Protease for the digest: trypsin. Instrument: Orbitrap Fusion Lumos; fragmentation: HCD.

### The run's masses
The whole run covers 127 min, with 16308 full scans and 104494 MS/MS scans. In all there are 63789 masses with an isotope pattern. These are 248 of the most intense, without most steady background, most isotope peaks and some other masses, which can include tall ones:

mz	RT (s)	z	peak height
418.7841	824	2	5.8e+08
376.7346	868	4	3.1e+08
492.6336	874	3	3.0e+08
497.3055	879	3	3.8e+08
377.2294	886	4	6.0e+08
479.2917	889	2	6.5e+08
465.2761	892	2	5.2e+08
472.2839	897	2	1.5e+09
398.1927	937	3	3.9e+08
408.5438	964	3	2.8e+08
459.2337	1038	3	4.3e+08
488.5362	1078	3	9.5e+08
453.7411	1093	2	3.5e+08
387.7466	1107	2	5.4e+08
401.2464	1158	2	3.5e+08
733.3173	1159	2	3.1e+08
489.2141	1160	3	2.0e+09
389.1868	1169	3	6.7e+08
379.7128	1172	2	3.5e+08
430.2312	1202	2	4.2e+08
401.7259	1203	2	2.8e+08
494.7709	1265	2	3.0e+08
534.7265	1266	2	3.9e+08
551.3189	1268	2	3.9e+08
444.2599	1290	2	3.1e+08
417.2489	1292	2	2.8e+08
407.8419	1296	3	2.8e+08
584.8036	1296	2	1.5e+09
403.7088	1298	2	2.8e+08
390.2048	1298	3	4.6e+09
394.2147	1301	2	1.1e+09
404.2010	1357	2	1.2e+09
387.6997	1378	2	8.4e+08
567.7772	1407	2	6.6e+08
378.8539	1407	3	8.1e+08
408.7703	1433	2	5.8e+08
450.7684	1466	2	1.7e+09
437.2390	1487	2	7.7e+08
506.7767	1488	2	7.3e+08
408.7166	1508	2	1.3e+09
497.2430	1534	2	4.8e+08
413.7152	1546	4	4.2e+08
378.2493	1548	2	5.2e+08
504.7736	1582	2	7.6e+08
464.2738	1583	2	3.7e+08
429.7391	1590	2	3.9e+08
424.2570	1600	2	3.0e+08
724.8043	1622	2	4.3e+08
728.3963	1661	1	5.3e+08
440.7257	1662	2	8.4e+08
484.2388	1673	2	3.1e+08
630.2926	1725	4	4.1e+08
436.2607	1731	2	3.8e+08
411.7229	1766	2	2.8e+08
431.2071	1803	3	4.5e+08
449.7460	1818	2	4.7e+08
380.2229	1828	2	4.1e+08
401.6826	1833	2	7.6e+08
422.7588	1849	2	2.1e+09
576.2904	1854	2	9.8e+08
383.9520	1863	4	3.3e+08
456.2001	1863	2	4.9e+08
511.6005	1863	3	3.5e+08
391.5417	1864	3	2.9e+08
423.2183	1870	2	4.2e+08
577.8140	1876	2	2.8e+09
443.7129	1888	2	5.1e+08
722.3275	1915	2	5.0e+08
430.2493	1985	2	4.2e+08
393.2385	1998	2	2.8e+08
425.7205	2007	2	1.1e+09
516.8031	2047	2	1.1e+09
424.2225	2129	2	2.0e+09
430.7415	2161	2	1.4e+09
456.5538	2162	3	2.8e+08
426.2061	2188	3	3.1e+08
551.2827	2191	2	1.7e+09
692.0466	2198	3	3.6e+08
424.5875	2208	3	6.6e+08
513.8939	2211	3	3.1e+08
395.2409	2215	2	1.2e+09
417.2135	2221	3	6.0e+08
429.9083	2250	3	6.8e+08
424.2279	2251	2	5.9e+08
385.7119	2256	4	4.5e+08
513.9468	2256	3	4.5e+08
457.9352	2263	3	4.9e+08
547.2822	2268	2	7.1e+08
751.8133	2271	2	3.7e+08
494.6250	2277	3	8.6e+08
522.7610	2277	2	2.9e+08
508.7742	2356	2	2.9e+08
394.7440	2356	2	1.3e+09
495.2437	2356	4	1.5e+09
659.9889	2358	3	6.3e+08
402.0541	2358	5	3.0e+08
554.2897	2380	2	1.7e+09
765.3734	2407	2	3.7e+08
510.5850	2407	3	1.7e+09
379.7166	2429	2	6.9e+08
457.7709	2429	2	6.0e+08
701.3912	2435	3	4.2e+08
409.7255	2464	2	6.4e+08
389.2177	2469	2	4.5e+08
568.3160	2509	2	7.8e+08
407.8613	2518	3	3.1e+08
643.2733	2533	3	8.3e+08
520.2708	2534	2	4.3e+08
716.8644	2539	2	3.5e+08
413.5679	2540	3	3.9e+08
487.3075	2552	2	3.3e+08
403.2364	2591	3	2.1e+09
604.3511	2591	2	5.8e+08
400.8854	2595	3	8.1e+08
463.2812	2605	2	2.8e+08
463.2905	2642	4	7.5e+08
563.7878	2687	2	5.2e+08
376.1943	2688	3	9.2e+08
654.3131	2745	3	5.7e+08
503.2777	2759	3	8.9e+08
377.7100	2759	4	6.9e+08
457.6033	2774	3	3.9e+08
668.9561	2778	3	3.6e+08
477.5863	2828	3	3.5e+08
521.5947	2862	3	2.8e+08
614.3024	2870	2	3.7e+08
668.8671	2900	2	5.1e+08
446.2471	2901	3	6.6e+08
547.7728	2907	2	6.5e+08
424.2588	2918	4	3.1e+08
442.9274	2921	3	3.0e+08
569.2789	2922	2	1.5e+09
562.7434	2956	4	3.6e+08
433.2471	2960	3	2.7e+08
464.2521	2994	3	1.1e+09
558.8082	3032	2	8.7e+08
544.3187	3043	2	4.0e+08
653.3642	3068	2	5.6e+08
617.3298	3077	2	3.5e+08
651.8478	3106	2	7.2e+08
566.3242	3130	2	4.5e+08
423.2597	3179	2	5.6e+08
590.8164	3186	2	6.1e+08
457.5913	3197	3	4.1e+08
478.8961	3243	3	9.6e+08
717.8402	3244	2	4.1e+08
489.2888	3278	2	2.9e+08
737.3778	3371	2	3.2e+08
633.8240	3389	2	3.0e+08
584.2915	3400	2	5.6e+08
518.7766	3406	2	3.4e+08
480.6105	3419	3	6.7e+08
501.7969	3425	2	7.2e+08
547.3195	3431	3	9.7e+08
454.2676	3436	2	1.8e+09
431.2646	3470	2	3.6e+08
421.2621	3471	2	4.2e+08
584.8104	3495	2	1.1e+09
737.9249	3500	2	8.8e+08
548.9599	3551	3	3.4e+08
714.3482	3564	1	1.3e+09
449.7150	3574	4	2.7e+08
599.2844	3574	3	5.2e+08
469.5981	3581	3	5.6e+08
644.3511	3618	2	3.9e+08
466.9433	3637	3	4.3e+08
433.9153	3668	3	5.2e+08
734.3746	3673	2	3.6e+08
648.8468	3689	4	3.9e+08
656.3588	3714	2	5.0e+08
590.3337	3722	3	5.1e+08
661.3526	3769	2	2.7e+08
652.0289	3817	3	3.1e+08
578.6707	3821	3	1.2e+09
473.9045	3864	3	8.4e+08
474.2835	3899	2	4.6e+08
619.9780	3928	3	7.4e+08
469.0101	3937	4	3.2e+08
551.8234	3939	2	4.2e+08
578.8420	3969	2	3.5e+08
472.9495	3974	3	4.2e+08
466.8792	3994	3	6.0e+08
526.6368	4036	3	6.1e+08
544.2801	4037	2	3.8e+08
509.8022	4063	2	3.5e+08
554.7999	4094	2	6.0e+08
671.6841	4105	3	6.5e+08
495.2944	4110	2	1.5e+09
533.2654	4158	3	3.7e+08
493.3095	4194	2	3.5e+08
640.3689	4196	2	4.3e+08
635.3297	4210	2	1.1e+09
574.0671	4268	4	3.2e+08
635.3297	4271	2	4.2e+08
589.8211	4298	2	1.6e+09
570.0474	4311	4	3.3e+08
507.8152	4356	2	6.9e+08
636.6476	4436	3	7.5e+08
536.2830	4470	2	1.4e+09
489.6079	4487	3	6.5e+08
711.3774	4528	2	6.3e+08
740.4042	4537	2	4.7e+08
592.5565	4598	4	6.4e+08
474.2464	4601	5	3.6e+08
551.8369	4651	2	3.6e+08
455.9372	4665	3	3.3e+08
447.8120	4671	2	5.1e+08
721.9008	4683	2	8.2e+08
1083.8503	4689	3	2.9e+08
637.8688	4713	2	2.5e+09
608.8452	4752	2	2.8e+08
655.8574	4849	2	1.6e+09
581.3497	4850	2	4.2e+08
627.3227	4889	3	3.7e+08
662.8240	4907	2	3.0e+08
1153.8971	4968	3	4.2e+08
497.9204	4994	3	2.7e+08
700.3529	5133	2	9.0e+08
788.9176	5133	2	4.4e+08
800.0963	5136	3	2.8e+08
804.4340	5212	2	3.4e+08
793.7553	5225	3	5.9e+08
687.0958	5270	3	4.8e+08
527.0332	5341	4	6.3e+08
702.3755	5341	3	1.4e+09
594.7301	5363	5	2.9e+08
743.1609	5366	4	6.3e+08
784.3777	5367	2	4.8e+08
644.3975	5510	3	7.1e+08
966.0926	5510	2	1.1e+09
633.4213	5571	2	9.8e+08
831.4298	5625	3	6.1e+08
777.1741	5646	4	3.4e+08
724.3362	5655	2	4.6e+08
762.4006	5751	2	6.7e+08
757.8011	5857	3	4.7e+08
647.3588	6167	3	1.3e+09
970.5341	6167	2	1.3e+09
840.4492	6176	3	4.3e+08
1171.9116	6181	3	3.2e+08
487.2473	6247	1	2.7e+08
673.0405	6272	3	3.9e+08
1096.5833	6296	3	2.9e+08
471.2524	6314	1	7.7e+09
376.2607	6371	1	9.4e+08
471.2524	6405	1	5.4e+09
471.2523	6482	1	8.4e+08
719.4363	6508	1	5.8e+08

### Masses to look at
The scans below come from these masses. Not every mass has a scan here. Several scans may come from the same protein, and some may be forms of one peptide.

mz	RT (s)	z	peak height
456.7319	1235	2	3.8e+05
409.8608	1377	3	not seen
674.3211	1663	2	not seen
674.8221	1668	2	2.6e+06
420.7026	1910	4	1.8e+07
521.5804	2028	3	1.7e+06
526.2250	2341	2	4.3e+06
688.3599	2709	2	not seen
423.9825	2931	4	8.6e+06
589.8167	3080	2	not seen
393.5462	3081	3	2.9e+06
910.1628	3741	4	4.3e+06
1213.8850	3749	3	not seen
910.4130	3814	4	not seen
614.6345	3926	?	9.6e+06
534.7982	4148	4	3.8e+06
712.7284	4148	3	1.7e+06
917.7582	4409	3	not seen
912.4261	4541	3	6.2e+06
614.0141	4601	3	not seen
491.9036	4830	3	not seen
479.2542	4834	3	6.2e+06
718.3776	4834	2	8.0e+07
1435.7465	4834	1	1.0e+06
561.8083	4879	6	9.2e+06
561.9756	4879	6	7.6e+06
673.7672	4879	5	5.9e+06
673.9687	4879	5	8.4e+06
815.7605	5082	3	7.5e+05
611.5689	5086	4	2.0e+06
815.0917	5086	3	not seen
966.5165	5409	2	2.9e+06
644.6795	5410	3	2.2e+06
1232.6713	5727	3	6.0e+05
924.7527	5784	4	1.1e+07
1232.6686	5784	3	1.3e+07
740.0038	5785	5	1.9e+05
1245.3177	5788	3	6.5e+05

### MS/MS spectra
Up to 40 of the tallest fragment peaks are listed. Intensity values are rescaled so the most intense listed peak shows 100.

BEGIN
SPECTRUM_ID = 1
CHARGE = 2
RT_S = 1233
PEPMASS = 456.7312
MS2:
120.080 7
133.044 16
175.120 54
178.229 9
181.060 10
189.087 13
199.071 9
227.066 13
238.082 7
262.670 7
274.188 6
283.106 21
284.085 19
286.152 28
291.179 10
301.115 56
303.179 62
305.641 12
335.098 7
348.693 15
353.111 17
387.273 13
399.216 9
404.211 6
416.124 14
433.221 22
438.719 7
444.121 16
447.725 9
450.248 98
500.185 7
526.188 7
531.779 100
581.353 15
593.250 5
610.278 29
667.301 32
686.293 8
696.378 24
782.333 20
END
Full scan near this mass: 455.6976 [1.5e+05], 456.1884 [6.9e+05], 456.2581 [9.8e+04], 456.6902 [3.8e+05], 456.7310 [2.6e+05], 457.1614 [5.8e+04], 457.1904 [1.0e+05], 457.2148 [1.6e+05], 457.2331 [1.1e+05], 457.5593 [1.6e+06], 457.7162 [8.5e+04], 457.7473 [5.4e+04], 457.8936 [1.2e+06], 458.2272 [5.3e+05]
Hits:
#1 DTDGHLVR (prob. 0.99)
Peaks accounted for: 175.120 [y1], 696.378 [y6], 581.353 [y5], 348.693 [y6²⁺], 189.087 [a2], 387.273 [y3], 291.179 [y5²⁺], 199.071 [b2-H2O], 399.216 [y7²⁺], 447.725 [precursor-H2O²⁺], 526.188 [b5], 262.670 [y4²⁺], 274.188 [y2]

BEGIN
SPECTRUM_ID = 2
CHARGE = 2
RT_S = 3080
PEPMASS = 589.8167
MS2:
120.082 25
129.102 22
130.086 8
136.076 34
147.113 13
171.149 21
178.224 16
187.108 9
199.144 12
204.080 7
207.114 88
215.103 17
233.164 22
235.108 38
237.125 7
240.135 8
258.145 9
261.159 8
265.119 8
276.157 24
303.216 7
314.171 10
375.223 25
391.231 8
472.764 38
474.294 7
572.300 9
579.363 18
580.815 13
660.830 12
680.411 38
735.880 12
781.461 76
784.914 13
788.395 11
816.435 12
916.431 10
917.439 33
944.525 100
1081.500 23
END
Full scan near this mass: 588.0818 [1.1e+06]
Hits:
#1 SFYTTYLRK (prob. 0.99)
Peaks accounted for: 944.525 [y7], 207.114 [a2], 781.461 [y6], 680.411 [y5], 472.764 [y7²⁺], 235.108 [b2], 136.076 [immonium Y], 120.082 [immonium F], 129.102 [y1-H2O], 579.363 [y4], 147.113 [y1], 580.815 [precursor-H2O²⁺], 265.119 [internal-YT], 391.231 [y6²⁺], 130.086 [y1-NH3], 237.125 [internal-YT-CO], 303.216 [y2]

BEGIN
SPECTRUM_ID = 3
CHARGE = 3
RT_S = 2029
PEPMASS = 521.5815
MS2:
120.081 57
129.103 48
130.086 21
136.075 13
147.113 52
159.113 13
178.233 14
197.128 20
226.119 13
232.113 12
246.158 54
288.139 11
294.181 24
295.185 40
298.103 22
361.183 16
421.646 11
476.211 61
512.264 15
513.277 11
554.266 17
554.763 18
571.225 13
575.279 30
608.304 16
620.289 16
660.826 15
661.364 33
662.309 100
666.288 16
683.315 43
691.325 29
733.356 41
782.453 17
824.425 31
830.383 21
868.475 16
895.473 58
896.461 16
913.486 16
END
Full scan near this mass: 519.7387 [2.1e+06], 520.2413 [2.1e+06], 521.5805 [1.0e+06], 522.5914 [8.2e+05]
Hits:
#1 NKPDNGGFASVDDAR (prob. 0.99)
Peaks accounted for: 662.309 [y6], 476.211 [y4], 120.081 [immonium F], 246.158 [y2], 683.315 [b7], 733.356 [y7], 575.279 [y5], 830.383 [b8], 554.763 [y11²⁺], 361.183 [y3], 666.288 [b7-NH3], 226.119 [b2-NH3], 288.139 [y5²⁺]

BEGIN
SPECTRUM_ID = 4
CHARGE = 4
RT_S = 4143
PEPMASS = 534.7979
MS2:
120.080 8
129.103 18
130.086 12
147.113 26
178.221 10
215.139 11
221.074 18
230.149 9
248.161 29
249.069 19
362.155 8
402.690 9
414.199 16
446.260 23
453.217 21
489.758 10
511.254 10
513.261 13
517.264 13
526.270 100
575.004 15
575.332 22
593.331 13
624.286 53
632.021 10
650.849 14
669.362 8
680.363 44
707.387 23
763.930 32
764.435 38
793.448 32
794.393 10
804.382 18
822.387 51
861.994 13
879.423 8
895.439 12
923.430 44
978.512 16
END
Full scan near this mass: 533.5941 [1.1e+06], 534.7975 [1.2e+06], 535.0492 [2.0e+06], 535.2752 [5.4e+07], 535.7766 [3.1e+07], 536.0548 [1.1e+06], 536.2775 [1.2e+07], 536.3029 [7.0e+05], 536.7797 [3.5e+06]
Hits:
#1 LEGNPVILGKHPNSFIC[+57.0215]LK (prob. 0.90)
Peaks accounted for: 764.435 [y13²⁺ iso1], 763.930 [y13²⁺], 147.113 [y1], 707.387 [y12²⁺], 129.103 [y1-H2O], 414.199 [b4], 978.512 [y8], 575.004 [y15³⁺], 650.849 [y11²⁺], 861.994 [y15²⁺], 130.086 [y1-NH3], 215.139 [a2], 632.021 [y17³⁺], 489.758 [y8²⁺], 511.254 [b5], 120.080 [immonium F]

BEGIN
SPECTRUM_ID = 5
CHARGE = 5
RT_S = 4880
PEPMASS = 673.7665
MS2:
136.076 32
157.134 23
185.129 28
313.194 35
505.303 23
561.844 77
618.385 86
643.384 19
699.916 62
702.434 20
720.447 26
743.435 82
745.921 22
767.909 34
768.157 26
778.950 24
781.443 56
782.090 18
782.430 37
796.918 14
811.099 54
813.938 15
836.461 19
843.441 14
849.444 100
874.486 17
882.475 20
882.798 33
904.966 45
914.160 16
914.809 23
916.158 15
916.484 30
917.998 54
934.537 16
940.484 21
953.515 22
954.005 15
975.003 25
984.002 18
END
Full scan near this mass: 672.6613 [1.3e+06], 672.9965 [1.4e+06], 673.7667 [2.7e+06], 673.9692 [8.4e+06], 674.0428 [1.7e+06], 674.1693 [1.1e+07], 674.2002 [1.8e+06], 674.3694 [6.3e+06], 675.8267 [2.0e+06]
Hits:
#1 IAIHALTVDSGTRAEGTDASYILIRDIHSLR (prob. 0.99)
Peaks accounted for: 849.444 [y23³⁺], 618.385 [y10²⁺], 743.435 [y12²⁺], 561.844 [y9²⁺], 699.916 [y11²⁺], 811.099 [y22³⁺], 904.966 [b18²⁺], 782.430 [y21³⁺ iso1], 313.194 [y5²⁺], 136.076 [immonium Y], 185.129 [b2], 720.447 [b7], 975.003 [b20-H2O²⁺], 778.950 [y13²⁺], 505.303 [y8²⁺], 157.134 [a2], 940.484 [b19²⁺], 702.434 [b7-H2O], 882.475 [y24³⁺], 836.461 [y14²⁺], 984.002 [b20²⁺], 782.090 [y21³⁺], 934.537 [b9], 914.160 [b26³⁺], 916.158 [y25³⁺], 796.918 [b16²⁺]

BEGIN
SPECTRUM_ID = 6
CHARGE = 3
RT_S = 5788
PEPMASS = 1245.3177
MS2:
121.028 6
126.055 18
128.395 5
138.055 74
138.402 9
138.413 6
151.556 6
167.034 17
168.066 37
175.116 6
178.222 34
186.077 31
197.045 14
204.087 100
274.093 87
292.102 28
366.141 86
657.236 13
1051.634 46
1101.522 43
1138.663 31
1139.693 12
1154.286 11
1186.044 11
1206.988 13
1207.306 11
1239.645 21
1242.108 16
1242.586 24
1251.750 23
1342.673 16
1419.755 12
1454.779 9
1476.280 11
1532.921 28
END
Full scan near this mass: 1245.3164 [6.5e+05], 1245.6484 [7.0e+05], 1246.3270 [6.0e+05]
Hits:
#1 DSAPAELVLSDGTLPAPELSAEPAILSPTPGALVQLR plus a calcium ion in place of two protons (+37.947 Da), site not determined (prob. 0.40)
Peaks accounted for: 1051.634 [y10], 1138.663 [y11], 1532.921 [y15], 1251.750 [y12], 1419.755 [y28²⁺], 1154.286 [y34³⁺], 1476.280 [y29²⁺], 175.116 [y1]

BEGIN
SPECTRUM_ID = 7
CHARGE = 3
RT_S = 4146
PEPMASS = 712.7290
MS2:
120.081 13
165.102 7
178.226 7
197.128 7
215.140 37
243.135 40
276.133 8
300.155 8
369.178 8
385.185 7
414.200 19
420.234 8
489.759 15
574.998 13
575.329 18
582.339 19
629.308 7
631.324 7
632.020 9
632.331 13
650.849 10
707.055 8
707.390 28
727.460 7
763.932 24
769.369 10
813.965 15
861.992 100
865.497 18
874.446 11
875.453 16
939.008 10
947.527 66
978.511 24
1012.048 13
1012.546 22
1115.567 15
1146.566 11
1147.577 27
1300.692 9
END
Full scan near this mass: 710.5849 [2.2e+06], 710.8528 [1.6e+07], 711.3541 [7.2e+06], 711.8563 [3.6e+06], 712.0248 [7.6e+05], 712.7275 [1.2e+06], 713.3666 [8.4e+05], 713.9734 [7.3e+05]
The same neutral mass as scan 4, in a different charge state and at about the same time. Shared peaks include scan 4's b4, y8, y8²⁺, y11²⁺, y12²⁺, y13²⁺, y15²⁺ and y17³⁺.
Hits:
#1 LEGNPVILGKHPNSFIC[+57.0215]LK (prob. 0.99)
Peaks accounted for: 861.992 [y15²⁺], 947.527 [y17²⁺], 243.135 [b2], 215.140 [a2], 707.390 [y12²⁺], 763.932 [y13²⁺], 978.511 [y8], 1012.546 [y18²⁺ iso1], 414.200 [b4], 489.759 [y8²⁺], 1115.567 [y9], 120.081 [immonium F], 1012.048 [y18²⁺], 650.849 [y11²⁺], 1300.692 [y11], 632.020 [y17³⁺], 300.155 [b3], 420.234 [y3], 707.055 [precursor-NH3³⁺], 197.128 [internal-PV]

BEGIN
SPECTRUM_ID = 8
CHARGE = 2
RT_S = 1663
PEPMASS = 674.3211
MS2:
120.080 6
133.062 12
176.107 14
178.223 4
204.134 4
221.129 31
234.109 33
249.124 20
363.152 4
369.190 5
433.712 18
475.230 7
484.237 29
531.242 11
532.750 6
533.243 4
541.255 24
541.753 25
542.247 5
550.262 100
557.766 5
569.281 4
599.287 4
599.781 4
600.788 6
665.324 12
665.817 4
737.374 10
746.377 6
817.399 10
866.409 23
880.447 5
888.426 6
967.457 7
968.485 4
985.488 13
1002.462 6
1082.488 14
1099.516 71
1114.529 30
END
Hits:
#1 FTPNSRNPAETN (prob. 0.99)
Peaks accounted for: 550.262 [y10²⁺], 1099.516 [y10], 234.109 [y2], 221.129 [a2], 1114.529 [b10], 541.753 [y10-NH3²⁺], 541.255 [y10-H2O²⁺], 249.124 [b2], 1082.488 [y10-NH3], 985.488 [b9], 133.062 [y1], 531.242 [y5], 817.399 [b7], 1002.462 [y9], 600.788 [y11²⁺], 888.426 [y8], 120.080 [immonium F], 557.766 [b10²⁺], 599.287 [b11-H2O²⁺], 363.152 [y3], 569.281 [internal-PNSRN], 599.781 [b11-NH3²⁺]

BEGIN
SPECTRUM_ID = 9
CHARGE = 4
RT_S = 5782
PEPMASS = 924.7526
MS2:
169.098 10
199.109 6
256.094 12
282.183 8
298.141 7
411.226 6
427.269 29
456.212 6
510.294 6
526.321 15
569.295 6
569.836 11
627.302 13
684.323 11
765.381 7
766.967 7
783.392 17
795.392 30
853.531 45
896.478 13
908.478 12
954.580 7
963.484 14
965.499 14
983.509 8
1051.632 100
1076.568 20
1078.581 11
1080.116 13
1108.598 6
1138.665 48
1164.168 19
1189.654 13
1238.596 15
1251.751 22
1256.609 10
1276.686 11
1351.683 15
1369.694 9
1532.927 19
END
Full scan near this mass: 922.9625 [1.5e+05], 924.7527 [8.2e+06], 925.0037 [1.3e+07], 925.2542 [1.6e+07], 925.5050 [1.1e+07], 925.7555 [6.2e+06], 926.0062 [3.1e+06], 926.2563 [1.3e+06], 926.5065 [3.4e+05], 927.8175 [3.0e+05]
Hits:
#1 DSAPAELVLSDGTLPAPELSAEPAILSPTPGALVQLR (prob. 0.90)
Peaks accounted for: 1051.632 [y10], 1138.665 [y11], 853.531 [y8], 427.269 [y8²⁺], 1251.751 [y12], 1532.927 [y15], 1164.168 [y23²⁺], 783.392 [b8], 1351.683 [b14-H2O], 526.321 [y10²⁺], 1238.596 [b13-H2O], 965.499 [b10-H2O], 627.302 [internal-PELSAE], 1080.116 [y21²⁺], 896.478 [b9], 256.094 [b3-H2O], 569.836 [y11²⁺], 684.323 [b7], 1256.609 [b13], 169.098 [internal-AP], 1369.694 [b14], 983.509 [b10], 282.183 [internal-LPA], 766.967 [y15²⁺], 765.381 [b8-H2O], 298.141 [internal-PAE], 954.580 [y9], 199.109 [internal-PT], 411.226 [internal-PAEL], 510.294 [internal-PAELV]

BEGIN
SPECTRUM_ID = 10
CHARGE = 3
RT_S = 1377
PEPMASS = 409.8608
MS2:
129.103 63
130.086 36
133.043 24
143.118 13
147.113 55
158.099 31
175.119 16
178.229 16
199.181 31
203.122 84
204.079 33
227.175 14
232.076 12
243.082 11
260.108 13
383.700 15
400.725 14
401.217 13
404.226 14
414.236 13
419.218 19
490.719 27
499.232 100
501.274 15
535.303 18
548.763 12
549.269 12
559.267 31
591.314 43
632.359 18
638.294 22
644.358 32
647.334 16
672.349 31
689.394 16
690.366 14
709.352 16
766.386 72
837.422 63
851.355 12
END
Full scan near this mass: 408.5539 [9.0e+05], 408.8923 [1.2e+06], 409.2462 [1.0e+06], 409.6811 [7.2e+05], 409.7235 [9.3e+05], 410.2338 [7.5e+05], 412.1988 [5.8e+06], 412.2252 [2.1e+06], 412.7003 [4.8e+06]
Hits:
#1 MVC[+57.0215]AGYREGGK (prob. 0.99)
Peaks accounted for: 499.232 [y9²⁺], 203.122 [a2], 766.386 [y7], 129.103 [y1-H2O], 837.422 [y8], 147.113 [y1], 130.086 [y1-NH3], 204.079 [internal-C[+57.0215]A-CO], 490.719 [y9-NH3²⁺], 133.043 [immonium C(cam)], 419.218 [y8²⁺], 709.352 [y6], 383.700 [y7²⁺], 260.108 [internal-VC[+57.0215]], 549.269 [y10²⁺ iso1], 232.076 [internal-C[+57.0215]A], 548.763 [y10²⁺]

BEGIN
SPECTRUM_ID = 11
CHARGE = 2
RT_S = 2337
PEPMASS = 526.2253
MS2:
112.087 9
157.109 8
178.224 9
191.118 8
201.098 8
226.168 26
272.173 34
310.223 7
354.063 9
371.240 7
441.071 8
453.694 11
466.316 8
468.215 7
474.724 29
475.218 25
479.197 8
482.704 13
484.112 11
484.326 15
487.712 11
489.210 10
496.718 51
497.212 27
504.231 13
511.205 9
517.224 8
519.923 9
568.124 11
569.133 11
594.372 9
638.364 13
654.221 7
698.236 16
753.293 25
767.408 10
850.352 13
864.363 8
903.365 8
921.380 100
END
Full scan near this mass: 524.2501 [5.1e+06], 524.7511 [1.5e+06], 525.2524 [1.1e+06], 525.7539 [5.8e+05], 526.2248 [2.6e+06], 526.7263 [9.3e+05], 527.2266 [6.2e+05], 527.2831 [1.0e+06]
Hits:
#1 GAEEQLVPR, carrying an iron(III) ion in place of three protons (+52.911 Da) at an undetermined site (prob. 0.40)
Peaks accounted for: 272.173 [y2], 484.326 [y4], 568.124 [b5], 112.087 [immonium R-NH3], 157.109 [y1-H2O], 466.316 [y4-H2O], 517.224 [precursor-H2O²⁺], 371.240 [y3]

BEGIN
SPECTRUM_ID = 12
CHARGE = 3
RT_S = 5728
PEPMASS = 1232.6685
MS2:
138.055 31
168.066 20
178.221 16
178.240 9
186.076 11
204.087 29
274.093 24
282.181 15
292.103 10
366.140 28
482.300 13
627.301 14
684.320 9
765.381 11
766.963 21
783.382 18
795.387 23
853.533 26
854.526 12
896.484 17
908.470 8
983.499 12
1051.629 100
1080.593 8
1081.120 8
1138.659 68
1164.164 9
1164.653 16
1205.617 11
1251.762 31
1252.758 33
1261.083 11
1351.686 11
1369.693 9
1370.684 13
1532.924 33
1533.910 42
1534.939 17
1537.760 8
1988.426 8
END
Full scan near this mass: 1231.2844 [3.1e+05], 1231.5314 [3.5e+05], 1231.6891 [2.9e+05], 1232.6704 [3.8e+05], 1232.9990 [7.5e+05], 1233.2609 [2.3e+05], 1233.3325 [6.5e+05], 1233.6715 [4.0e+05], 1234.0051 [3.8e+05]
Same neutral mass as scan 9, at another charge. Shared peaks include that scan's b14, y8, y10, y11, y12, y15, y15²⁺ and y23²⁺.
Hits:
#1 DSAPAELVLSDGTLPAPELSAEPAILSPTPGALVQLR (prob. 0.90)
Peaks accounted for: 1051.629 [y10], 1138.659 [y11], 1252.758 [y12 iso1], 1532.924 [y15], 1251.762 [y12], 853.533 [y8], 766.963 [y15²⁺], 783.382 [b8], 896.484 [b9], 282.181 [internal-LPA], 627.301 [internal-PELSAE], 482.300 [internal-PAILS], 983.499 [b10], 1351.686 [b14-H2O], 765.381 [b8-H2O], 1369.693 [b14], 684.320 [b7], 1164.164 [y23²⁺], 1537.760 [b16]

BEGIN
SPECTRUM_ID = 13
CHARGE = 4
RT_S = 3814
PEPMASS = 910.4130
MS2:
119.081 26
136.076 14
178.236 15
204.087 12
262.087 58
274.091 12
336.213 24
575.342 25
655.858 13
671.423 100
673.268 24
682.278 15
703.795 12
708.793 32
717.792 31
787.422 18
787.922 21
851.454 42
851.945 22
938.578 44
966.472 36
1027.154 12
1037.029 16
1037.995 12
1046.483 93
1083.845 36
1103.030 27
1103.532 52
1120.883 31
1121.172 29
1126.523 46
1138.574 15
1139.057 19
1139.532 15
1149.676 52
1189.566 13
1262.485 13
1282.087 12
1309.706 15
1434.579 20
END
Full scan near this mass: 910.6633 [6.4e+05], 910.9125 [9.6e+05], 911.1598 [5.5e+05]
Hits:
#1 TC[+57.0215]QGN[+0.9840]GRWDGETAIC[+57.0215]DDGATYC[+57.0215]PNPGIPLGTRK (prob. 0.75)
Peaks accounted for: 671.423 [y6], 1046.483 [y19²⁺], 262.087 [b2], 1149.676 [y11], 1103.532 [y20²⁺ iso1], 1126.523 [y31³⁺], 938.578 [y9], 851.454 [y16²⁺], 1083.845 [y30³⁺], 966.472 [y18²⁺], 708.793 [b13-H2O²⁺], 717.792 [b13²⁺], 1103.030 [y20²⁺], 575.342 [y11²⁺], 673.268 [b12-H2O²⁺], 336.213 [y6²⁺], 787.922 [y14²⁺ iso1], 1434.579 [b13], 787.422 [y14²⁺], 1309.706 [y12], 682.278 [b12²⁺], 136.076 [immonium Y], 1262.485 [b11], 1282.087 [y24²⁺]

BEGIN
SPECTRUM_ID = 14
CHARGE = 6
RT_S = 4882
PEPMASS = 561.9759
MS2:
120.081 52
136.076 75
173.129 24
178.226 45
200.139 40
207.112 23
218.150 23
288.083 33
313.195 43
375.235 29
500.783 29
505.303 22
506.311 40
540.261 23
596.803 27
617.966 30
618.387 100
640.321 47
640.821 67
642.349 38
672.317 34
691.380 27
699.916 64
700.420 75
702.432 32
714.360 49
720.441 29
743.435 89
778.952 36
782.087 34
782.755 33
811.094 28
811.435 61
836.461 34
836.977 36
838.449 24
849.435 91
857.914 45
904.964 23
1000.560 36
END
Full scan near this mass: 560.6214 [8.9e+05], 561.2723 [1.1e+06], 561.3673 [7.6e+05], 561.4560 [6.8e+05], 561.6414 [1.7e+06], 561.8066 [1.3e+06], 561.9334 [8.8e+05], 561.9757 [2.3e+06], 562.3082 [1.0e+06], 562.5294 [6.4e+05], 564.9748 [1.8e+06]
Hits:
#1 IAIHALTVDSGTRAEGTDASYILIRDIHSLR with an M+2 precursor (prob. 0.90)
Peaks accounted for: 618.387 [y10²⁺], 849.435 [y23³⁺], 743.435 [y12²⁺], 136.076 [immonium Y], 700.420 [y11²⁺ iso1], 699.916 [y11²⁺], 811.435 [y22³⁺ iso1], 313.195 [y5²⁺], 506.311 [b5], 778.952 [y13²⁺], 836.461 [y14²⁺], 782.087 [y21³⁺], 702.432 [b7-H2O], 375.235 [y3], 720.441 [b7], 811.094 [y22³⁺], 838.449 [b17-H2O²⁺], 904.964 [b18²⁺], 505.303 [y8²⁺]

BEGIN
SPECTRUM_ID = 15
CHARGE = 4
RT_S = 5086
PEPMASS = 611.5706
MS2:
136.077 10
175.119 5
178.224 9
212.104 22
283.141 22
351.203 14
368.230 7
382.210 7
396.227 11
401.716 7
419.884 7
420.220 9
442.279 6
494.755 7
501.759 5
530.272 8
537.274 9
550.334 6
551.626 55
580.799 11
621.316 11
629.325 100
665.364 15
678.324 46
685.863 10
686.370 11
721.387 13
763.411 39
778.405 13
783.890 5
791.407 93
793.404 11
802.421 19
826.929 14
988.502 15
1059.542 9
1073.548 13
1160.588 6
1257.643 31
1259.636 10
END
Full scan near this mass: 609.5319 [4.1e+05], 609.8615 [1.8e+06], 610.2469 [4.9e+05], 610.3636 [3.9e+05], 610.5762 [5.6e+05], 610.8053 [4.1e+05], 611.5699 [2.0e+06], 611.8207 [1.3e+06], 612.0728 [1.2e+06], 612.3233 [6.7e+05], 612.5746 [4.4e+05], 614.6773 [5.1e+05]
Hits:
#1 ARETYGLPNALPTAWHDLVYR (prob. 0.99)
Peaks accounted for: 629.325 [y10²⁺], 791.407 [b7], 551.626 [y14³⁺], 678.324 [b6], 763.411 [a7], 1257.643 [y10], 212.104 [internal-PN], 283.141 [internal-PNA], 802.421 [y6], 665.364 [y5], 988.502 [y7], 826.929 [y14²⁺], 1073.548 [b10], 721.387 [y12²⁺], 778.405 [y13²⁺], 396.227 [internal-LPNA], 580.799 [y9²⁺], 686.370 [y11²⁺ iso1], 685.863 [y11²⁺], 136.077 [immonium Y], 420.220 [y3-NH3], 1059.542 [y8], 537.274 [b10²⁺], 530.272 [y8²⁺], 401.716 [y6²⁺], 494.755 [y7²⁺], 382.210 [internal-GLPN], 419.884 [y10³⁺], 1160.588 [y9], 550.334 [y4], 175.119 [y1], 501.759 [b9²⁺]

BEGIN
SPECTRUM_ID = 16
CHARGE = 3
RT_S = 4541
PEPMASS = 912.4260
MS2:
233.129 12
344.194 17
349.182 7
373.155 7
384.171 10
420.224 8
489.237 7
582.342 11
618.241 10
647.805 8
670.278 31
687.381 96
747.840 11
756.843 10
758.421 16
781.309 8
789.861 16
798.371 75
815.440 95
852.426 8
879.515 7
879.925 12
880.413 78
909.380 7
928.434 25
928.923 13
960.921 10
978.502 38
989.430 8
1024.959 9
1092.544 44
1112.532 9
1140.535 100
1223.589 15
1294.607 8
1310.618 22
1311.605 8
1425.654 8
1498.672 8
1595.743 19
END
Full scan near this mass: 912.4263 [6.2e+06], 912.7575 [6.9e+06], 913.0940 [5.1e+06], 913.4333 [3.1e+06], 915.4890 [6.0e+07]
Hits:
#1 PHFC[+57.0215]QPLPYPGMSMNYGAPGLASSR (prob. 0.99)
Peaks accounted for: 1140.535 [b9], 687.381 [y7], 815.440 [y9], 880.413 [b7], 798.371 [y16²⁺], 1092.544 [y11], 978.502 [y10], 670.278 [b5], 928.434 [y18²⁺], 1310.618 [y13], 1595.743 [y16], 344.194 [y7²⁺], 789.861 [y16-NH3²⁺], 758.421 [y8], 1223.589 [y12], 747.840 [b13-H2O²⁺], 756.843 [b13²⁺], 618.241 [internal-PGMSMN], 384.171 [b6²⁺], 960.921 [b16²⁺], 1024.959 [b18²⁺], 1112.532 [a9], 647.805 [b11²⁺], 852.426 [a7], 1294.607 [b11], 989.430 [b17²⁺], 420.224 [y4], 1498.672 [y15], 1425.654 [b12], 489.237 [b8²⁺], 349.182 [y3], 373.155 [internal-PGMS]

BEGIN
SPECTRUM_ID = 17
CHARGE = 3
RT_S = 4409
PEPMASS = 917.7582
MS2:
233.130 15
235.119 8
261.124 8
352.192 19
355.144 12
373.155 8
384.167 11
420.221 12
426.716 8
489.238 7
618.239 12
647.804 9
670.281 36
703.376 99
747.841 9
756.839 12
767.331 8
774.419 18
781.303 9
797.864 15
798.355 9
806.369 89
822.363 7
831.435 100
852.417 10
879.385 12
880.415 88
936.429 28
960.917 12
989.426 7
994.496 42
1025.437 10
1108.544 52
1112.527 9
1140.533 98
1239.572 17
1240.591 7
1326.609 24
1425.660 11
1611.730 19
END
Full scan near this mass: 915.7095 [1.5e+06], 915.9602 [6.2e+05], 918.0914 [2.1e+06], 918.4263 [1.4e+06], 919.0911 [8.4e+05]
Against scan 16, the neutral mass is about 16.00 Da heavier. The peaks in common include that scan's b8²⁺, b9, b11²⁺, b12, b13²⁺, b16²⁺, b17²⁺ and y4. Moved by the same mass, divided by the ion's charge: that scan's y7 to 703.376, y7²⁺ to 352.192, y8 to 774.419, y9 to 831.435, y10 to 994.496.
Hits:
#1 PHFC[+57.0215]QPLPYPGMSMNYGAP[+15.9949]GLASSR (prob. 0.99)
Peaks accounted for: 831.435 [y9], 703.376 [y7], 1140.533 [b9], 806.369 [y16²⁺], 880.415 [b7], 1108.544 [y11], 994.496 [y10], 670.281 [b5], 936.429 [y18²⁺], 1326.609 [y13], 1611.730 [y16], 352.192 [y7²⁺], 774.419 [y8], 1239.572 [y12], 797.864 [y16-NH3²⁺], 233.130 [internal-PY-CO], 756.839 [b13²⁺], 420.221 [y4], 960.917 [b16²⁺], 618.239 [internal-PGMSMN], 879.385 [b15²⁺], 384.167 [b6²⁺], 1425.660 [b12], 852.417 [a7], 647.804 [b11²⁺], 747.841 [b13-H2O²⁺], 373.155 [internal-PGMS], 767.331 [b6], 235.119 [b2], 261.124 [internal-PY], 822.363 [b14²⁺], 489.238 [b8²⁺], 989.426 [b17²⁺]

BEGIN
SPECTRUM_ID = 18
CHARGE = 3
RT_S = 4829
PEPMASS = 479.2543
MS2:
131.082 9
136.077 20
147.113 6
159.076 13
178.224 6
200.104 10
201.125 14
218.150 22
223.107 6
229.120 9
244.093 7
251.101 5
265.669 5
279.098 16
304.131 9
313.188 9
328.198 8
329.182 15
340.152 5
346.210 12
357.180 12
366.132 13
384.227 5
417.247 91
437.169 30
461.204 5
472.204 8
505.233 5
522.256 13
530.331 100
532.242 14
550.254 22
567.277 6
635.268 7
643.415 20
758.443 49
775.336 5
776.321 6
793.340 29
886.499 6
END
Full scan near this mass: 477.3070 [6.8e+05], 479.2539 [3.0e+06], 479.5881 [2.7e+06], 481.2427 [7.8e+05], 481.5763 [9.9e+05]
Hits:
#1 ASYDLQDLLAQAK (prob. 0.99)
Peaks accounted for: 530.331 [y5], 417.247 [y4], 758.443 [y7], 437.169 [b4], 793.340 [b7], 550.254 [b5], 218.150 [y2], 643.415 [y6], 136.077 [immonium Y], 279.098 [internal-YD], 329.182 [y3-NH3], 201.125 [y2-NH3], 532.242 [b5-H2O], 159.076 [b2], 522.256 [a5], 366.132 [internal-SYD], 346.210 [y3], 357.180 [internal-DLQ], 200.104 [internal-AQ], 229.120 [internal-DL], 304.131 [b3-H2O], 131.082 [a2], 313.188 [internal-LAQ], 328.198 [y3-H2O], 472.204 [internal-DLQD], 244.093 [internal-QD], 776.321 [b7-NH3], 886.499 [y8], 147.113 [y1], 265.669 [y5²⁺], 384.227 [internal-LAQA], 775.336 [b7-H2O]

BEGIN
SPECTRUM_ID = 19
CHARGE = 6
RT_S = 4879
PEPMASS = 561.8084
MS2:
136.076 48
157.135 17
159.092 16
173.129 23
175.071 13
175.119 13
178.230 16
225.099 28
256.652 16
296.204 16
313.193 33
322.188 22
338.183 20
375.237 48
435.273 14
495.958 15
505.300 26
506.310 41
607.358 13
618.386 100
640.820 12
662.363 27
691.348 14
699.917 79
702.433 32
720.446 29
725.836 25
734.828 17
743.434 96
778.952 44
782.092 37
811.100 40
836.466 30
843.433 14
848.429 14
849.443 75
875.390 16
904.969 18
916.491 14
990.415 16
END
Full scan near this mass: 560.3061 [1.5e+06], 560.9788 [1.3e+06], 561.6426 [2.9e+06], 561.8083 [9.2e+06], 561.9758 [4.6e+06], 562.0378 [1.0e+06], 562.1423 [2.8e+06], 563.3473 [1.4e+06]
Hits:
#1 IAIHALTVDSGTRAEGTDASYILIRDIHSLR with an M+1 precursor (prob. 0.98)
Peaks accounted for: 618.386 [y10²⁺], 743.434 [y12²⁺], 699.917 [y11²⁺], 849.443 [y23³⁺], 375.237 [y3], 136.076 [immonium Y], 778.952 [y13²⁺], 506.310 [b5], 811.100 [y22³⁺], 782.092 [y21³⁺], 313.193 [y5²⁺], 702.433 [b7-H2O], 836.466 [y14²⁺], 720.446 [b7], 225.099 [internal-HS], 505.300 [y8²⁺], 322.188 [internal-AIH], 338.183 [internal-IHS], 904.969 [b18²⁺], 157.135 [a2], 256.652 [y4²⁺], 495.958 [y12³⁺], 435.273 [b4], 175.119 [y1]

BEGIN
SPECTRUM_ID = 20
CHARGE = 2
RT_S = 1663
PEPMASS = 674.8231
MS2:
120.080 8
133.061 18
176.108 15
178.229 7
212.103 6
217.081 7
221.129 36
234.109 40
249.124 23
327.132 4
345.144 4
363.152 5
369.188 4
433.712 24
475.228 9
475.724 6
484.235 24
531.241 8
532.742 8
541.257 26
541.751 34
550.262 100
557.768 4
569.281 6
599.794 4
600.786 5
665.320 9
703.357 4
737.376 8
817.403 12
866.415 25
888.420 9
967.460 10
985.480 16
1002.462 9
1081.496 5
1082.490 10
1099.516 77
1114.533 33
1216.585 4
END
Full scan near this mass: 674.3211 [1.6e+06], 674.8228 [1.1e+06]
Hits:
#1 FTPNSRNPAETN with an M+1 precursor (prob. 0.99)
Peaks accounted for: 550.262 [y10²⁺], 1099.516 [y10], 234.109 [y2], 221.129 [a2], 541.751 [y10-NH3²⁺], 1114.533 [b10], 541.257 [y10-H2O²⁺], 249.124 [b2], 133.061 [y1], 985.480 [b9], 817.403 [b7], 1082.490 [y10-NH3], 665.320 [precursor-H2O²⁺], 1002.462 [y9], 888.420 [y8], 120.080 [immonium F], 531.241 [y5], 217.081 [y2-NH3], 212.103 [internal-PN], 569.281 [internal-PNSRN], 1081.496 [y10-H2O], 363.152 [y3], 600.786 [y11²⁺], 557.768 [b10²⁺], 345.144 [y3-H2O], 703.357 [b6]

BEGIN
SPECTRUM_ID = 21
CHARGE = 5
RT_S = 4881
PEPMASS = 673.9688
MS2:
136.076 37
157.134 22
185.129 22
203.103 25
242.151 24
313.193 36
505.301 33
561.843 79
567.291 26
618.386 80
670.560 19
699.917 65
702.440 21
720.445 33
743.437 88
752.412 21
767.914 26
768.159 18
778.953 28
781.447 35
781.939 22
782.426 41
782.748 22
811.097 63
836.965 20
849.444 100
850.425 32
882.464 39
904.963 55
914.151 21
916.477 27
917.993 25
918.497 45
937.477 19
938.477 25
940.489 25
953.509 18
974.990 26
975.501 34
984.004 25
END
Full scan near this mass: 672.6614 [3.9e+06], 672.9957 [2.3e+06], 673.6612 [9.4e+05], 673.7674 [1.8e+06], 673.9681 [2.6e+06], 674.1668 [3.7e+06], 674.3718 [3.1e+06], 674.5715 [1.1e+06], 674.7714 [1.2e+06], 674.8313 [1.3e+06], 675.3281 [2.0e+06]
Hits:
#1 IAIHALTVDSGTRAEGTDASYILIRDIHSLR with an M+1 precursor (prob. 0.90)
Peaks accounted for: 849.444 [y23³⁺], 743.437 [y12²⁺], 618.386 [y10²⁺], 561.843 [y9²⁺], 699.917 [y11²⁺], 811.097 [y22³⁺], 904.963 [b18²⁺], 882.464 [y24³⁺], 136.076 [immonium Y], 313.193 [y5²⁺], 720.445 [b7], 505.301 [y8²⁺], 778.953 [y13²⁺], 974.990 [b20-H2O²⁺], 940.489 [b19²⁺], 984.004 [b20²⁺], 157.134 [a2], 185.129 [b2], 914.151 [b26³⁺], 702.440 [b7-H2O]

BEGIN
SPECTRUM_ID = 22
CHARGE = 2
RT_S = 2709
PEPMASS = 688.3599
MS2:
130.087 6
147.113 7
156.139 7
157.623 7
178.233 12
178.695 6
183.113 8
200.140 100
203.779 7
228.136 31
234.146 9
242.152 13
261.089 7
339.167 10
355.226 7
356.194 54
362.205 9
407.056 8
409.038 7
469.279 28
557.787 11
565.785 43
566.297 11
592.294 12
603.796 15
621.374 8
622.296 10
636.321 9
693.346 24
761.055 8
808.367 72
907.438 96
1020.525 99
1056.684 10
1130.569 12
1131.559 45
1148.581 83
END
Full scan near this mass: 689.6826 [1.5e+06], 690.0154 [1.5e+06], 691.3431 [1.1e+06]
Hits:
#1 NIQLVDTTEQSK (prob. 0.99)
Peaks accounted for: 200.140 [a2], 1020.525 [y9], 907.438 [y8], 1148.581 [y10], 808.367 [y7], 356.194 [b3], 1131.559 [y10-NH3], 565.785 [y10-H2O²⁺], 228.136 [b2], 469.279 [b4], 693.346 [y6], 242.152 [internal-IQ], 592.294 [y5], 1130.569 [y10-H2O], 339.167 [b3-NH3], 234.146 [y2], 362.205 [y3], 147.113 [y1], 130.087 [y1-NH3]

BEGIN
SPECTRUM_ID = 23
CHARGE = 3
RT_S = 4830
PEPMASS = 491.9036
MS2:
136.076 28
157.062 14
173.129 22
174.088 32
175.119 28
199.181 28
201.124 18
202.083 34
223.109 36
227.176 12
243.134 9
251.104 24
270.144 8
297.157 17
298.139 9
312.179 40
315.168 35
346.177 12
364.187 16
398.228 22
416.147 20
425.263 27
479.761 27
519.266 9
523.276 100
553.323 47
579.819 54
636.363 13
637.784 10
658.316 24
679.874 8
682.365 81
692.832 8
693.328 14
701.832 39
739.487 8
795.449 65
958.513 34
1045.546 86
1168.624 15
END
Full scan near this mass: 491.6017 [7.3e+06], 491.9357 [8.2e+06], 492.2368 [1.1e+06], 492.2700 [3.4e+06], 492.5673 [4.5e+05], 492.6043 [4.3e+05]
Hits:
#1 ASYDLQDLLAQAK plus a calcium ion in place of two protons (+37.947 Da), site not determined (prob. 0.40)
Peaks accounted for: 701.832 [y12²⁺], 136.076 [immonium Y], 658.316 [y11²⁺], 201.124 [y2-NH3], 693.328 [y12-NH3²⁺], 519.266 [y9²⁺], 692.832 [y12-H2O²⁺]

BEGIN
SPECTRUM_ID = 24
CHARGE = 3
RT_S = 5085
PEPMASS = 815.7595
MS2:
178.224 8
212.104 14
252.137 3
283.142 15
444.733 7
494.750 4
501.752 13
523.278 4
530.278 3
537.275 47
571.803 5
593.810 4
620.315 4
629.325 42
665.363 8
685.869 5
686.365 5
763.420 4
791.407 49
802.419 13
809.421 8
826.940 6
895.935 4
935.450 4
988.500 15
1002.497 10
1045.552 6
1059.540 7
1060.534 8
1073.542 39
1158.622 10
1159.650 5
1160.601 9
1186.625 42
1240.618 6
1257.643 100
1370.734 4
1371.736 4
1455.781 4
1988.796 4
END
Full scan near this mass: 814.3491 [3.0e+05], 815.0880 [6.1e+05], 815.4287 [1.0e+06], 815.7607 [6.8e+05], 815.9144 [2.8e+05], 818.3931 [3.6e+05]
Hits:
#1 ARETYGLPNALPTAWHDLVYR with an M+2 precursor (prob. 0.99)
Peaks accounted for: 1257.643 [y10], 791.407 [b7], 537.275 [b10²⁺], 1186.625 [b11], 629.325 [y10²⁺], 1073.542 [b10], 988.500 [y7], 283.142 [internal-PNA], 212.104 [internal-PN], 501.752 [b9²⁺], 802.419 [y6], 1002.497 [b9], 1160.601 [y9], 1060.534 [y8 iso1], 809.421 [precursor-NH3³⁺], 665.363 [y5], 444.733 [b8²⁺], 1059.540 [y8], 826.940 [y14²⁺], 1045.552 [a10], 1240.618 [y10-NH3], 686.365 [y11²⁺ iso1], 685.869 [y11²⁺], 620.315 [y10-H2O²⁺], 593.810 [b11²⁺], 1371.736 [y11 iso1], 1370.734 [y11], 494.750 [y7²⁺], 1455.781 [b14], 530.278 [y8²⁺]

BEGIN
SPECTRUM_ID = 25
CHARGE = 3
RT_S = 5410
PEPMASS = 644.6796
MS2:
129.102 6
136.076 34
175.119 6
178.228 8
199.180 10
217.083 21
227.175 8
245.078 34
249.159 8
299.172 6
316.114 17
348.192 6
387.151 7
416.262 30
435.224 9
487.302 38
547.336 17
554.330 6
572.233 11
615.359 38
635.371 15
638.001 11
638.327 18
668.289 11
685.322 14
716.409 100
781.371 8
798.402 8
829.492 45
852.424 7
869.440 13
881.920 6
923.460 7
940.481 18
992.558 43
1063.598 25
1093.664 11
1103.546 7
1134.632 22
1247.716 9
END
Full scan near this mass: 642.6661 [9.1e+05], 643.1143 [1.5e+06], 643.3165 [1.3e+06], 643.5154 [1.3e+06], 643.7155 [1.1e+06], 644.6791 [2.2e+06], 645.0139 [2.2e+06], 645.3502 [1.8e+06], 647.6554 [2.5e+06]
Hits:
#1 DEAANALLAAYITQAGLAR (prob. 0.99)
Peaks accounted for: 716.409 [y7], 829.492 [y8], 992.558 [y9], 615.359 [y6], 487.302 [y5], 245.078 [b2], 136.076 [immonium Y], 416.262 [y4], 1063.598 [y10], 1134.632 [y11], 217.083 [a2], 940.481 [b10], 316.114 [b3], 685.322 [b7], 869.440 [b9], 668.289 [b7-NH3], 572.233 [b6], 199.180 [internal-LL-CO], 1247.716 [y12], 798.402 [b8], 227.175 [internal-LL], 781.371 [b8-NH3], 923.460 [b10-NH3], 387.151 [b4], 1103.546 [b11], 175.119 [y1], 299.172 [internal-NAL], 348.192 [internal-AYI]

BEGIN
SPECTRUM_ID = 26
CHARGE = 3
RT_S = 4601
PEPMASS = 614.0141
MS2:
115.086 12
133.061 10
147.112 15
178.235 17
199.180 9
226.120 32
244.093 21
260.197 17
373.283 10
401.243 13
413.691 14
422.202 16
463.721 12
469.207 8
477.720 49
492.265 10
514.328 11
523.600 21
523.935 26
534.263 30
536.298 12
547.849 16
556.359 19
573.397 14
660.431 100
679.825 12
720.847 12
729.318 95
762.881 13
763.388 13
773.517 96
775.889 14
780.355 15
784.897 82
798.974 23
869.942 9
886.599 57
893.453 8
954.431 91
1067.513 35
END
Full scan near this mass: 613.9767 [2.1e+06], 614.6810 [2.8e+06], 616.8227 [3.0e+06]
Hits:
#1 DQAREEPQLLSTVILK (prob. 0.99)
Peaks accounted for: 660.431 [y6], 773.517 [y7], 729.318 [b6], 954.431 [b8], 886.599 [y8], 477.720 [b8²⁺], 1067.513 [b9], 226.120 [internal-PQ], 534.263 [b9²⁺], 798.974 [y14²⁺], 244.093 [b2], 556.359 [y10²⁺], 260.197 [y2], 547.849 [y10-NH3²⁺], 147.112 [y1], 413.691 [b7²⁺], 573.397 [y5], 401.243 [internal-LSTV], 373.283 [y3], 469.207 [b8-NH3²⁺]

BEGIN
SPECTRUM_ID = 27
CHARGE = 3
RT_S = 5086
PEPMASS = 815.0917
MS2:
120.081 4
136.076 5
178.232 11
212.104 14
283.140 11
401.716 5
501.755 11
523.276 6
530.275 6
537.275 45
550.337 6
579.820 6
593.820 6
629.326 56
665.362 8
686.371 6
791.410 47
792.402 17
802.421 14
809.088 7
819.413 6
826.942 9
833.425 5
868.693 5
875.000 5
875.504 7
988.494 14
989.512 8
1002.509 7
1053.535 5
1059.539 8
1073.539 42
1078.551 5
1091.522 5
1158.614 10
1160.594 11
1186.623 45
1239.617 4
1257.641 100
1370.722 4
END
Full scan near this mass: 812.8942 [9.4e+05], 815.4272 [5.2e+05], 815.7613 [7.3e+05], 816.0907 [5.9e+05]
The same neutral mass as scan 15, in a different charge state and at about the same time. The peaks in common include that scan's y6²⁺, y7, y8, y8²⁺, y9, y10, y10²⁺ and y14²⁺.
Hits:
#1 ARETYGLPNALPTAWHDLVYR (prob. 0.99)
Peaks accounted for: 1257.641 [y10], 629.326 [y10²⁺], 791.410 [b7], 1186.623 [b11], 537.275 [b10²⁺], 1073.539 [b10], 212.104 [internal-PN], 802.421 [y6], 988.494 [y7], 283.140 [internal-PNA], 1160.594 [y9], 501.755 [b9²⁺], 826.942 [y14²⁺], 665.362 [y5], 1059.539 [y8], 809.088 [precursor-H2O³⁺], 1002.509 [b9], 530.275 [y8²⁺], 550.337 [y4], 593.820 [b11²⁺], 401.716 [y6²⁺], 136.076 [immonium Y], 1053.535 [b19²⁺], 1370.722 [y11], 1239.617 [y10-H2O]

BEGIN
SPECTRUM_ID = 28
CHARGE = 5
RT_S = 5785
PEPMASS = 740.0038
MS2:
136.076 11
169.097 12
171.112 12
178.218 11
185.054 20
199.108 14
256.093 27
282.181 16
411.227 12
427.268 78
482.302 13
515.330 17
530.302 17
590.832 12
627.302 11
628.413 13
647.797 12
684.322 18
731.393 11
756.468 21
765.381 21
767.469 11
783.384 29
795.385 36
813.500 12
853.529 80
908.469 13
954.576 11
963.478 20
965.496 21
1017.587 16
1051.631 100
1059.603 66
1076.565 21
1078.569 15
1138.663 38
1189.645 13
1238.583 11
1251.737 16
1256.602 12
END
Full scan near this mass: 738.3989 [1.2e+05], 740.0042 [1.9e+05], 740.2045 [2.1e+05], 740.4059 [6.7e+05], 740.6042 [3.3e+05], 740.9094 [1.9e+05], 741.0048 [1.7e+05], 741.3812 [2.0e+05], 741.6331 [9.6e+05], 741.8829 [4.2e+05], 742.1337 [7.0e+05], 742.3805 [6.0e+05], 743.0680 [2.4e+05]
The same neutral mass as scan 12, in a different charge state. The peaks in common include that scan's b7, b8, y8, y10, y11 and y12.
Hits:
#1 DSAPAELVLSDGTLPAPELSAEPAILSPTPGALVQLR (prob. 0.90)
Peaks accounted for: 1051.631 [y10], 853.529 [y8], 427.268 [y8²⁺], 1138.663 [y11], 783.384 [b8], 256.093 [b3-H2O], 965.496 [b10-H2O], 756.468 [y7], 765.381 [b8-H2O], 185.054 [b2-H2O], 684.322 [b7], 515.330 [y4], 282.181 [internal-LPA], 1251.737 [y12], 199.108 [internal-PT], 628.413 [y5], 1256.602 [b13], 171.112 [internal-PT-CO], 411.227 [internal-PAEL], 169.097 [internal-AP], 627.302 [internal-PELSAE], 1238.583 [b13-H2O], 954.576 [y9]

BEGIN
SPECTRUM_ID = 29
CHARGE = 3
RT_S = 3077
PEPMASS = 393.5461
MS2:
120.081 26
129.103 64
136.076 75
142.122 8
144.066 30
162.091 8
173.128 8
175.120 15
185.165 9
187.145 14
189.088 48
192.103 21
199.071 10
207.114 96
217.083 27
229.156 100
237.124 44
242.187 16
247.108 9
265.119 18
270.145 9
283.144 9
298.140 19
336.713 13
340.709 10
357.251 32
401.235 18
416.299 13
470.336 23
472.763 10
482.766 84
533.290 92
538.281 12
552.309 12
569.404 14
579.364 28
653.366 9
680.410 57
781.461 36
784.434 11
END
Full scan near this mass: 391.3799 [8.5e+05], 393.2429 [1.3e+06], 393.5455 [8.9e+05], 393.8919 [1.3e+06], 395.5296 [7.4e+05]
Same neutral mass as scan 2, at another charge and at about the same time. Shared peaks include that scan's y4, y5, y6 and y7²⁺.
Hits:
#1 SFYTTYLRK (prob. 0.99)
Peaks accounted for: 207.114 [a2], 136.076 [immonium Y], 129.103 [y1-H2O], 680.410 [y5], 781.461 [y6], 579.364 [y4], 120.081 [immonium F], 416.299 [y3], 472.763 [y7²⁺], 340.709 [y5²⁺]

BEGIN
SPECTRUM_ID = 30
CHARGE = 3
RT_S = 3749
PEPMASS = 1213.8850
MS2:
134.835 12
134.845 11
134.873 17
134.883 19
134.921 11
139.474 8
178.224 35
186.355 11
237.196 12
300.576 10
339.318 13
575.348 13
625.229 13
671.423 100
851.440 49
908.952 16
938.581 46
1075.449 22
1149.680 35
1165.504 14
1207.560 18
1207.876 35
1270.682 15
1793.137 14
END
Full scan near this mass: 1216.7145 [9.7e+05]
Hits:
#1 TC[+57.0215]QGNGRWDGETAIC[+57.0215]DDGATYC[+57.0215]PNPGIPLGTRK with an M+2 precursor (prob. 0.60)
Peaks accounted for: 671.423 [y6], 851.440 [y16²⁺], 938.581 [y9], 1149.680 [y11], 1075.449 [b9], 1207.560 [precursor-NH3³⁺], 908.952 [y17²⁺], 575.348 [y11²⁺]

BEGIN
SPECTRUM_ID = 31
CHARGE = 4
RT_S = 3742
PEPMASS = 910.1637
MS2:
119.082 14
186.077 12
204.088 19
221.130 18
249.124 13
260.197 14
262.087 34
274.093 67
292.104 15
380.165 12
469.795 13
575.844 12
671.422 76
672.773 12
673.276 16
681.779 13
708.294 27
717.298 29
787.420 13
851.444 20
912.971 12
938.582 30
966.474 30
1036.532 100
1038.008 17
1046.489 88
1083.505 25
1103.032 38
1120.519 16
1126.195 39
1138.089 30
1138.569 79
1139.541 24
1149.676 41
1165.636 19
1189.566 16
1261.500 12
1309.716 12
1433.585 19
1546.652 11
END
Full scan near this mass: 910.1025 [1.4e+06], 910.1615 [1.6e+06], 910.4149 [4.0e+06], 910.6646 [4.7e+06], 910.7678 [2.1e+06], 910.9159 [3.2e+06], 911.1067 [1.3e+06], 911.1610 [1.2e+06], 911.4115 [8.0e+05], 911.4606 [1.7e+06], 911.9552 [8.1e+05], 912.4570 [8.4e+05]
Hits:
#1 TC[+57.0215]QGNGRWDGETAIC[+57.0215]DDGATYC[+57.0215]PNPGIPLGTRK (prob. 0.90)
Peaks accounted for: 1046.489 [y19²⁺], 671.422 [y6], 1149.676 [y11], 1126.195 [y31³⁺], 1103.032 [y20²⁺], 262.087 [b2], 938.582 [y9], 966.474 [y18²⁺], 717.298 [b13²⁺], 708.294 [b13-H2O²⁺], 1083.505 [y30³⁺], 851.444 [y16²⁺], 1433.585 [b13], 673.276 [b12-NH3²⁺], 787.420 [y14²⁺], 681.779 [b12²⁺], 469.795 [y9²⁺], 1309.716 [y12], 1261.500 [b11], 672.773 [b12-H2O²⁺]

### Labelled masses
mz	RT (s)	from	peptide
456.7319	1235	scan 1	DTDGHLVR
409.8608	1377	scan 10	MVC[+57.0215]AGYREGGK
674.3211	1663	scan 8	FTPNSRNPAETN
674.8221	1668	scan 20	FTPNSRNPAETN with an M+1 precursor
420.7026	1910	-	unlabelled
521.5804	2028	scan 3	NKPDNGGFASVDDAR
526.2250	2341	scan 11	GAEEQLVPR with an iron(III) ion in place of three protons (+52.911 Da) (unlocalised) (only a guess)
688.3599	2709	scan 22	NIQLVDTTEQSK
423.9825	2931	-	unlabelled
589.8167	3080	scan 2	SFYTTYLRK
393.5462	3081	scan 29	SFYTTYLRK
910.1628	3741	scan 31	TC[+57.0215]QGNGRWDGETAIC[+57.0215]DDGATYC[+57.0215]PNPGIPLGTRK
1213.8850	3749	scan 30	TC[+57.0215]QGNGRWDGETAIC[+57.0215]DDGATYC[+57.0215]PNPGIPLGTRK with an M+2 precursor (uncertain)
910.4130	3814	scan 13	TC[+57.0215]QGN[+0.9840]GRWDGETAIC[+57.0215]DDGATYC[+57.0215]PNPGIPLGTRK (uncertain)
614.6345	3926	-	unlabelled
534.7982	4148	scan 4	LEGNPVILGKHPNSFIC[+57.0215]LK
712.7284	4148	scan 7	LEGNPVILGKHPNSFIC[+57.0215]LK
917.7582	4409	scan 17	PHFC[+57.0215]QPLPYPGMSMNYGAP[+15.9949]GLASSR
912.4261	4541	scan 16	PHFC[+57.0215]QPLPYPGMSMNYGAPGLASSR
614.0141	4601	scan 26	DQAREEPQLLSTVILK
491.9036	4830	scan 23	ASYDLQDLLAQAK with a calcium ion in place of two protons (+37.947 Da); the site is not settled (only a guess)
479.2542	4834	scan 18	ASYDLQDLLAQAK
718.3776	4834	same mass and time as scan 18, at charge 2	ASYDLQDLLAQAK
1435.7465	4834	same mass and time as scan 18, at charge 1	ASYDLQDLLAQAK
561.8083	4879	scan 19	IAIHALTVDSGTRAEGTDASYILIRDIHSLR with an M+1 precursor
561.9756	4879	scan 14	IAIHALTVDSGTRAEGTDASYILIRDIHSLR with an M+2 precursor
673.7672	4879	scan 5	IAIHALTVDSGTRAEGTDASYILIRDIHSLR
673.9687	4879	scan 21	IAIHALTVDSGTRAEGTDASYILIRDIHSLR with an M+1 precursor
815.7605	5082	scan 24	ARETYGLPNALPTAWHDLVYR with an M+2 precursor
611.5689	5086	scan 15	ARETYGLPNALPTAWHDLVYR
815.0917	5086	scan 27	ARETYGLPNALPTAWHDLVYR
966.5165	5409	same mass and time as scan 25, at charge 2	DEAANALLAAYITQAGLAR
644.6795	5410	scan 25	DEAANALLAAYITQAGLAR
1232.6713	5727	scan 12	DSAPAELVLSDGTLPAPELSAEPAILSPTPGALVQLR
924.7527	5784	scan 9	DSAPAELVLSDGTLPAPELSAEPAILSPTPGALVQLR
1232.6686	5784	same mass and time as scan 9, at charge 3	DSAPAELVLSDGTLPAPELSAEPAILSPTPGALVQLR
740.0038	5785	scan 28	DSAPAELVLSDGTLPAPELSAEPAILSPTPGALVQLR
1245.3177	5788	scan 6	DSAPAELVLSDGTLPAPELSAEPAILSPTPGALVQLR + a calcium ion in place of two protons (+37.947 Da) (site open) (only a guess)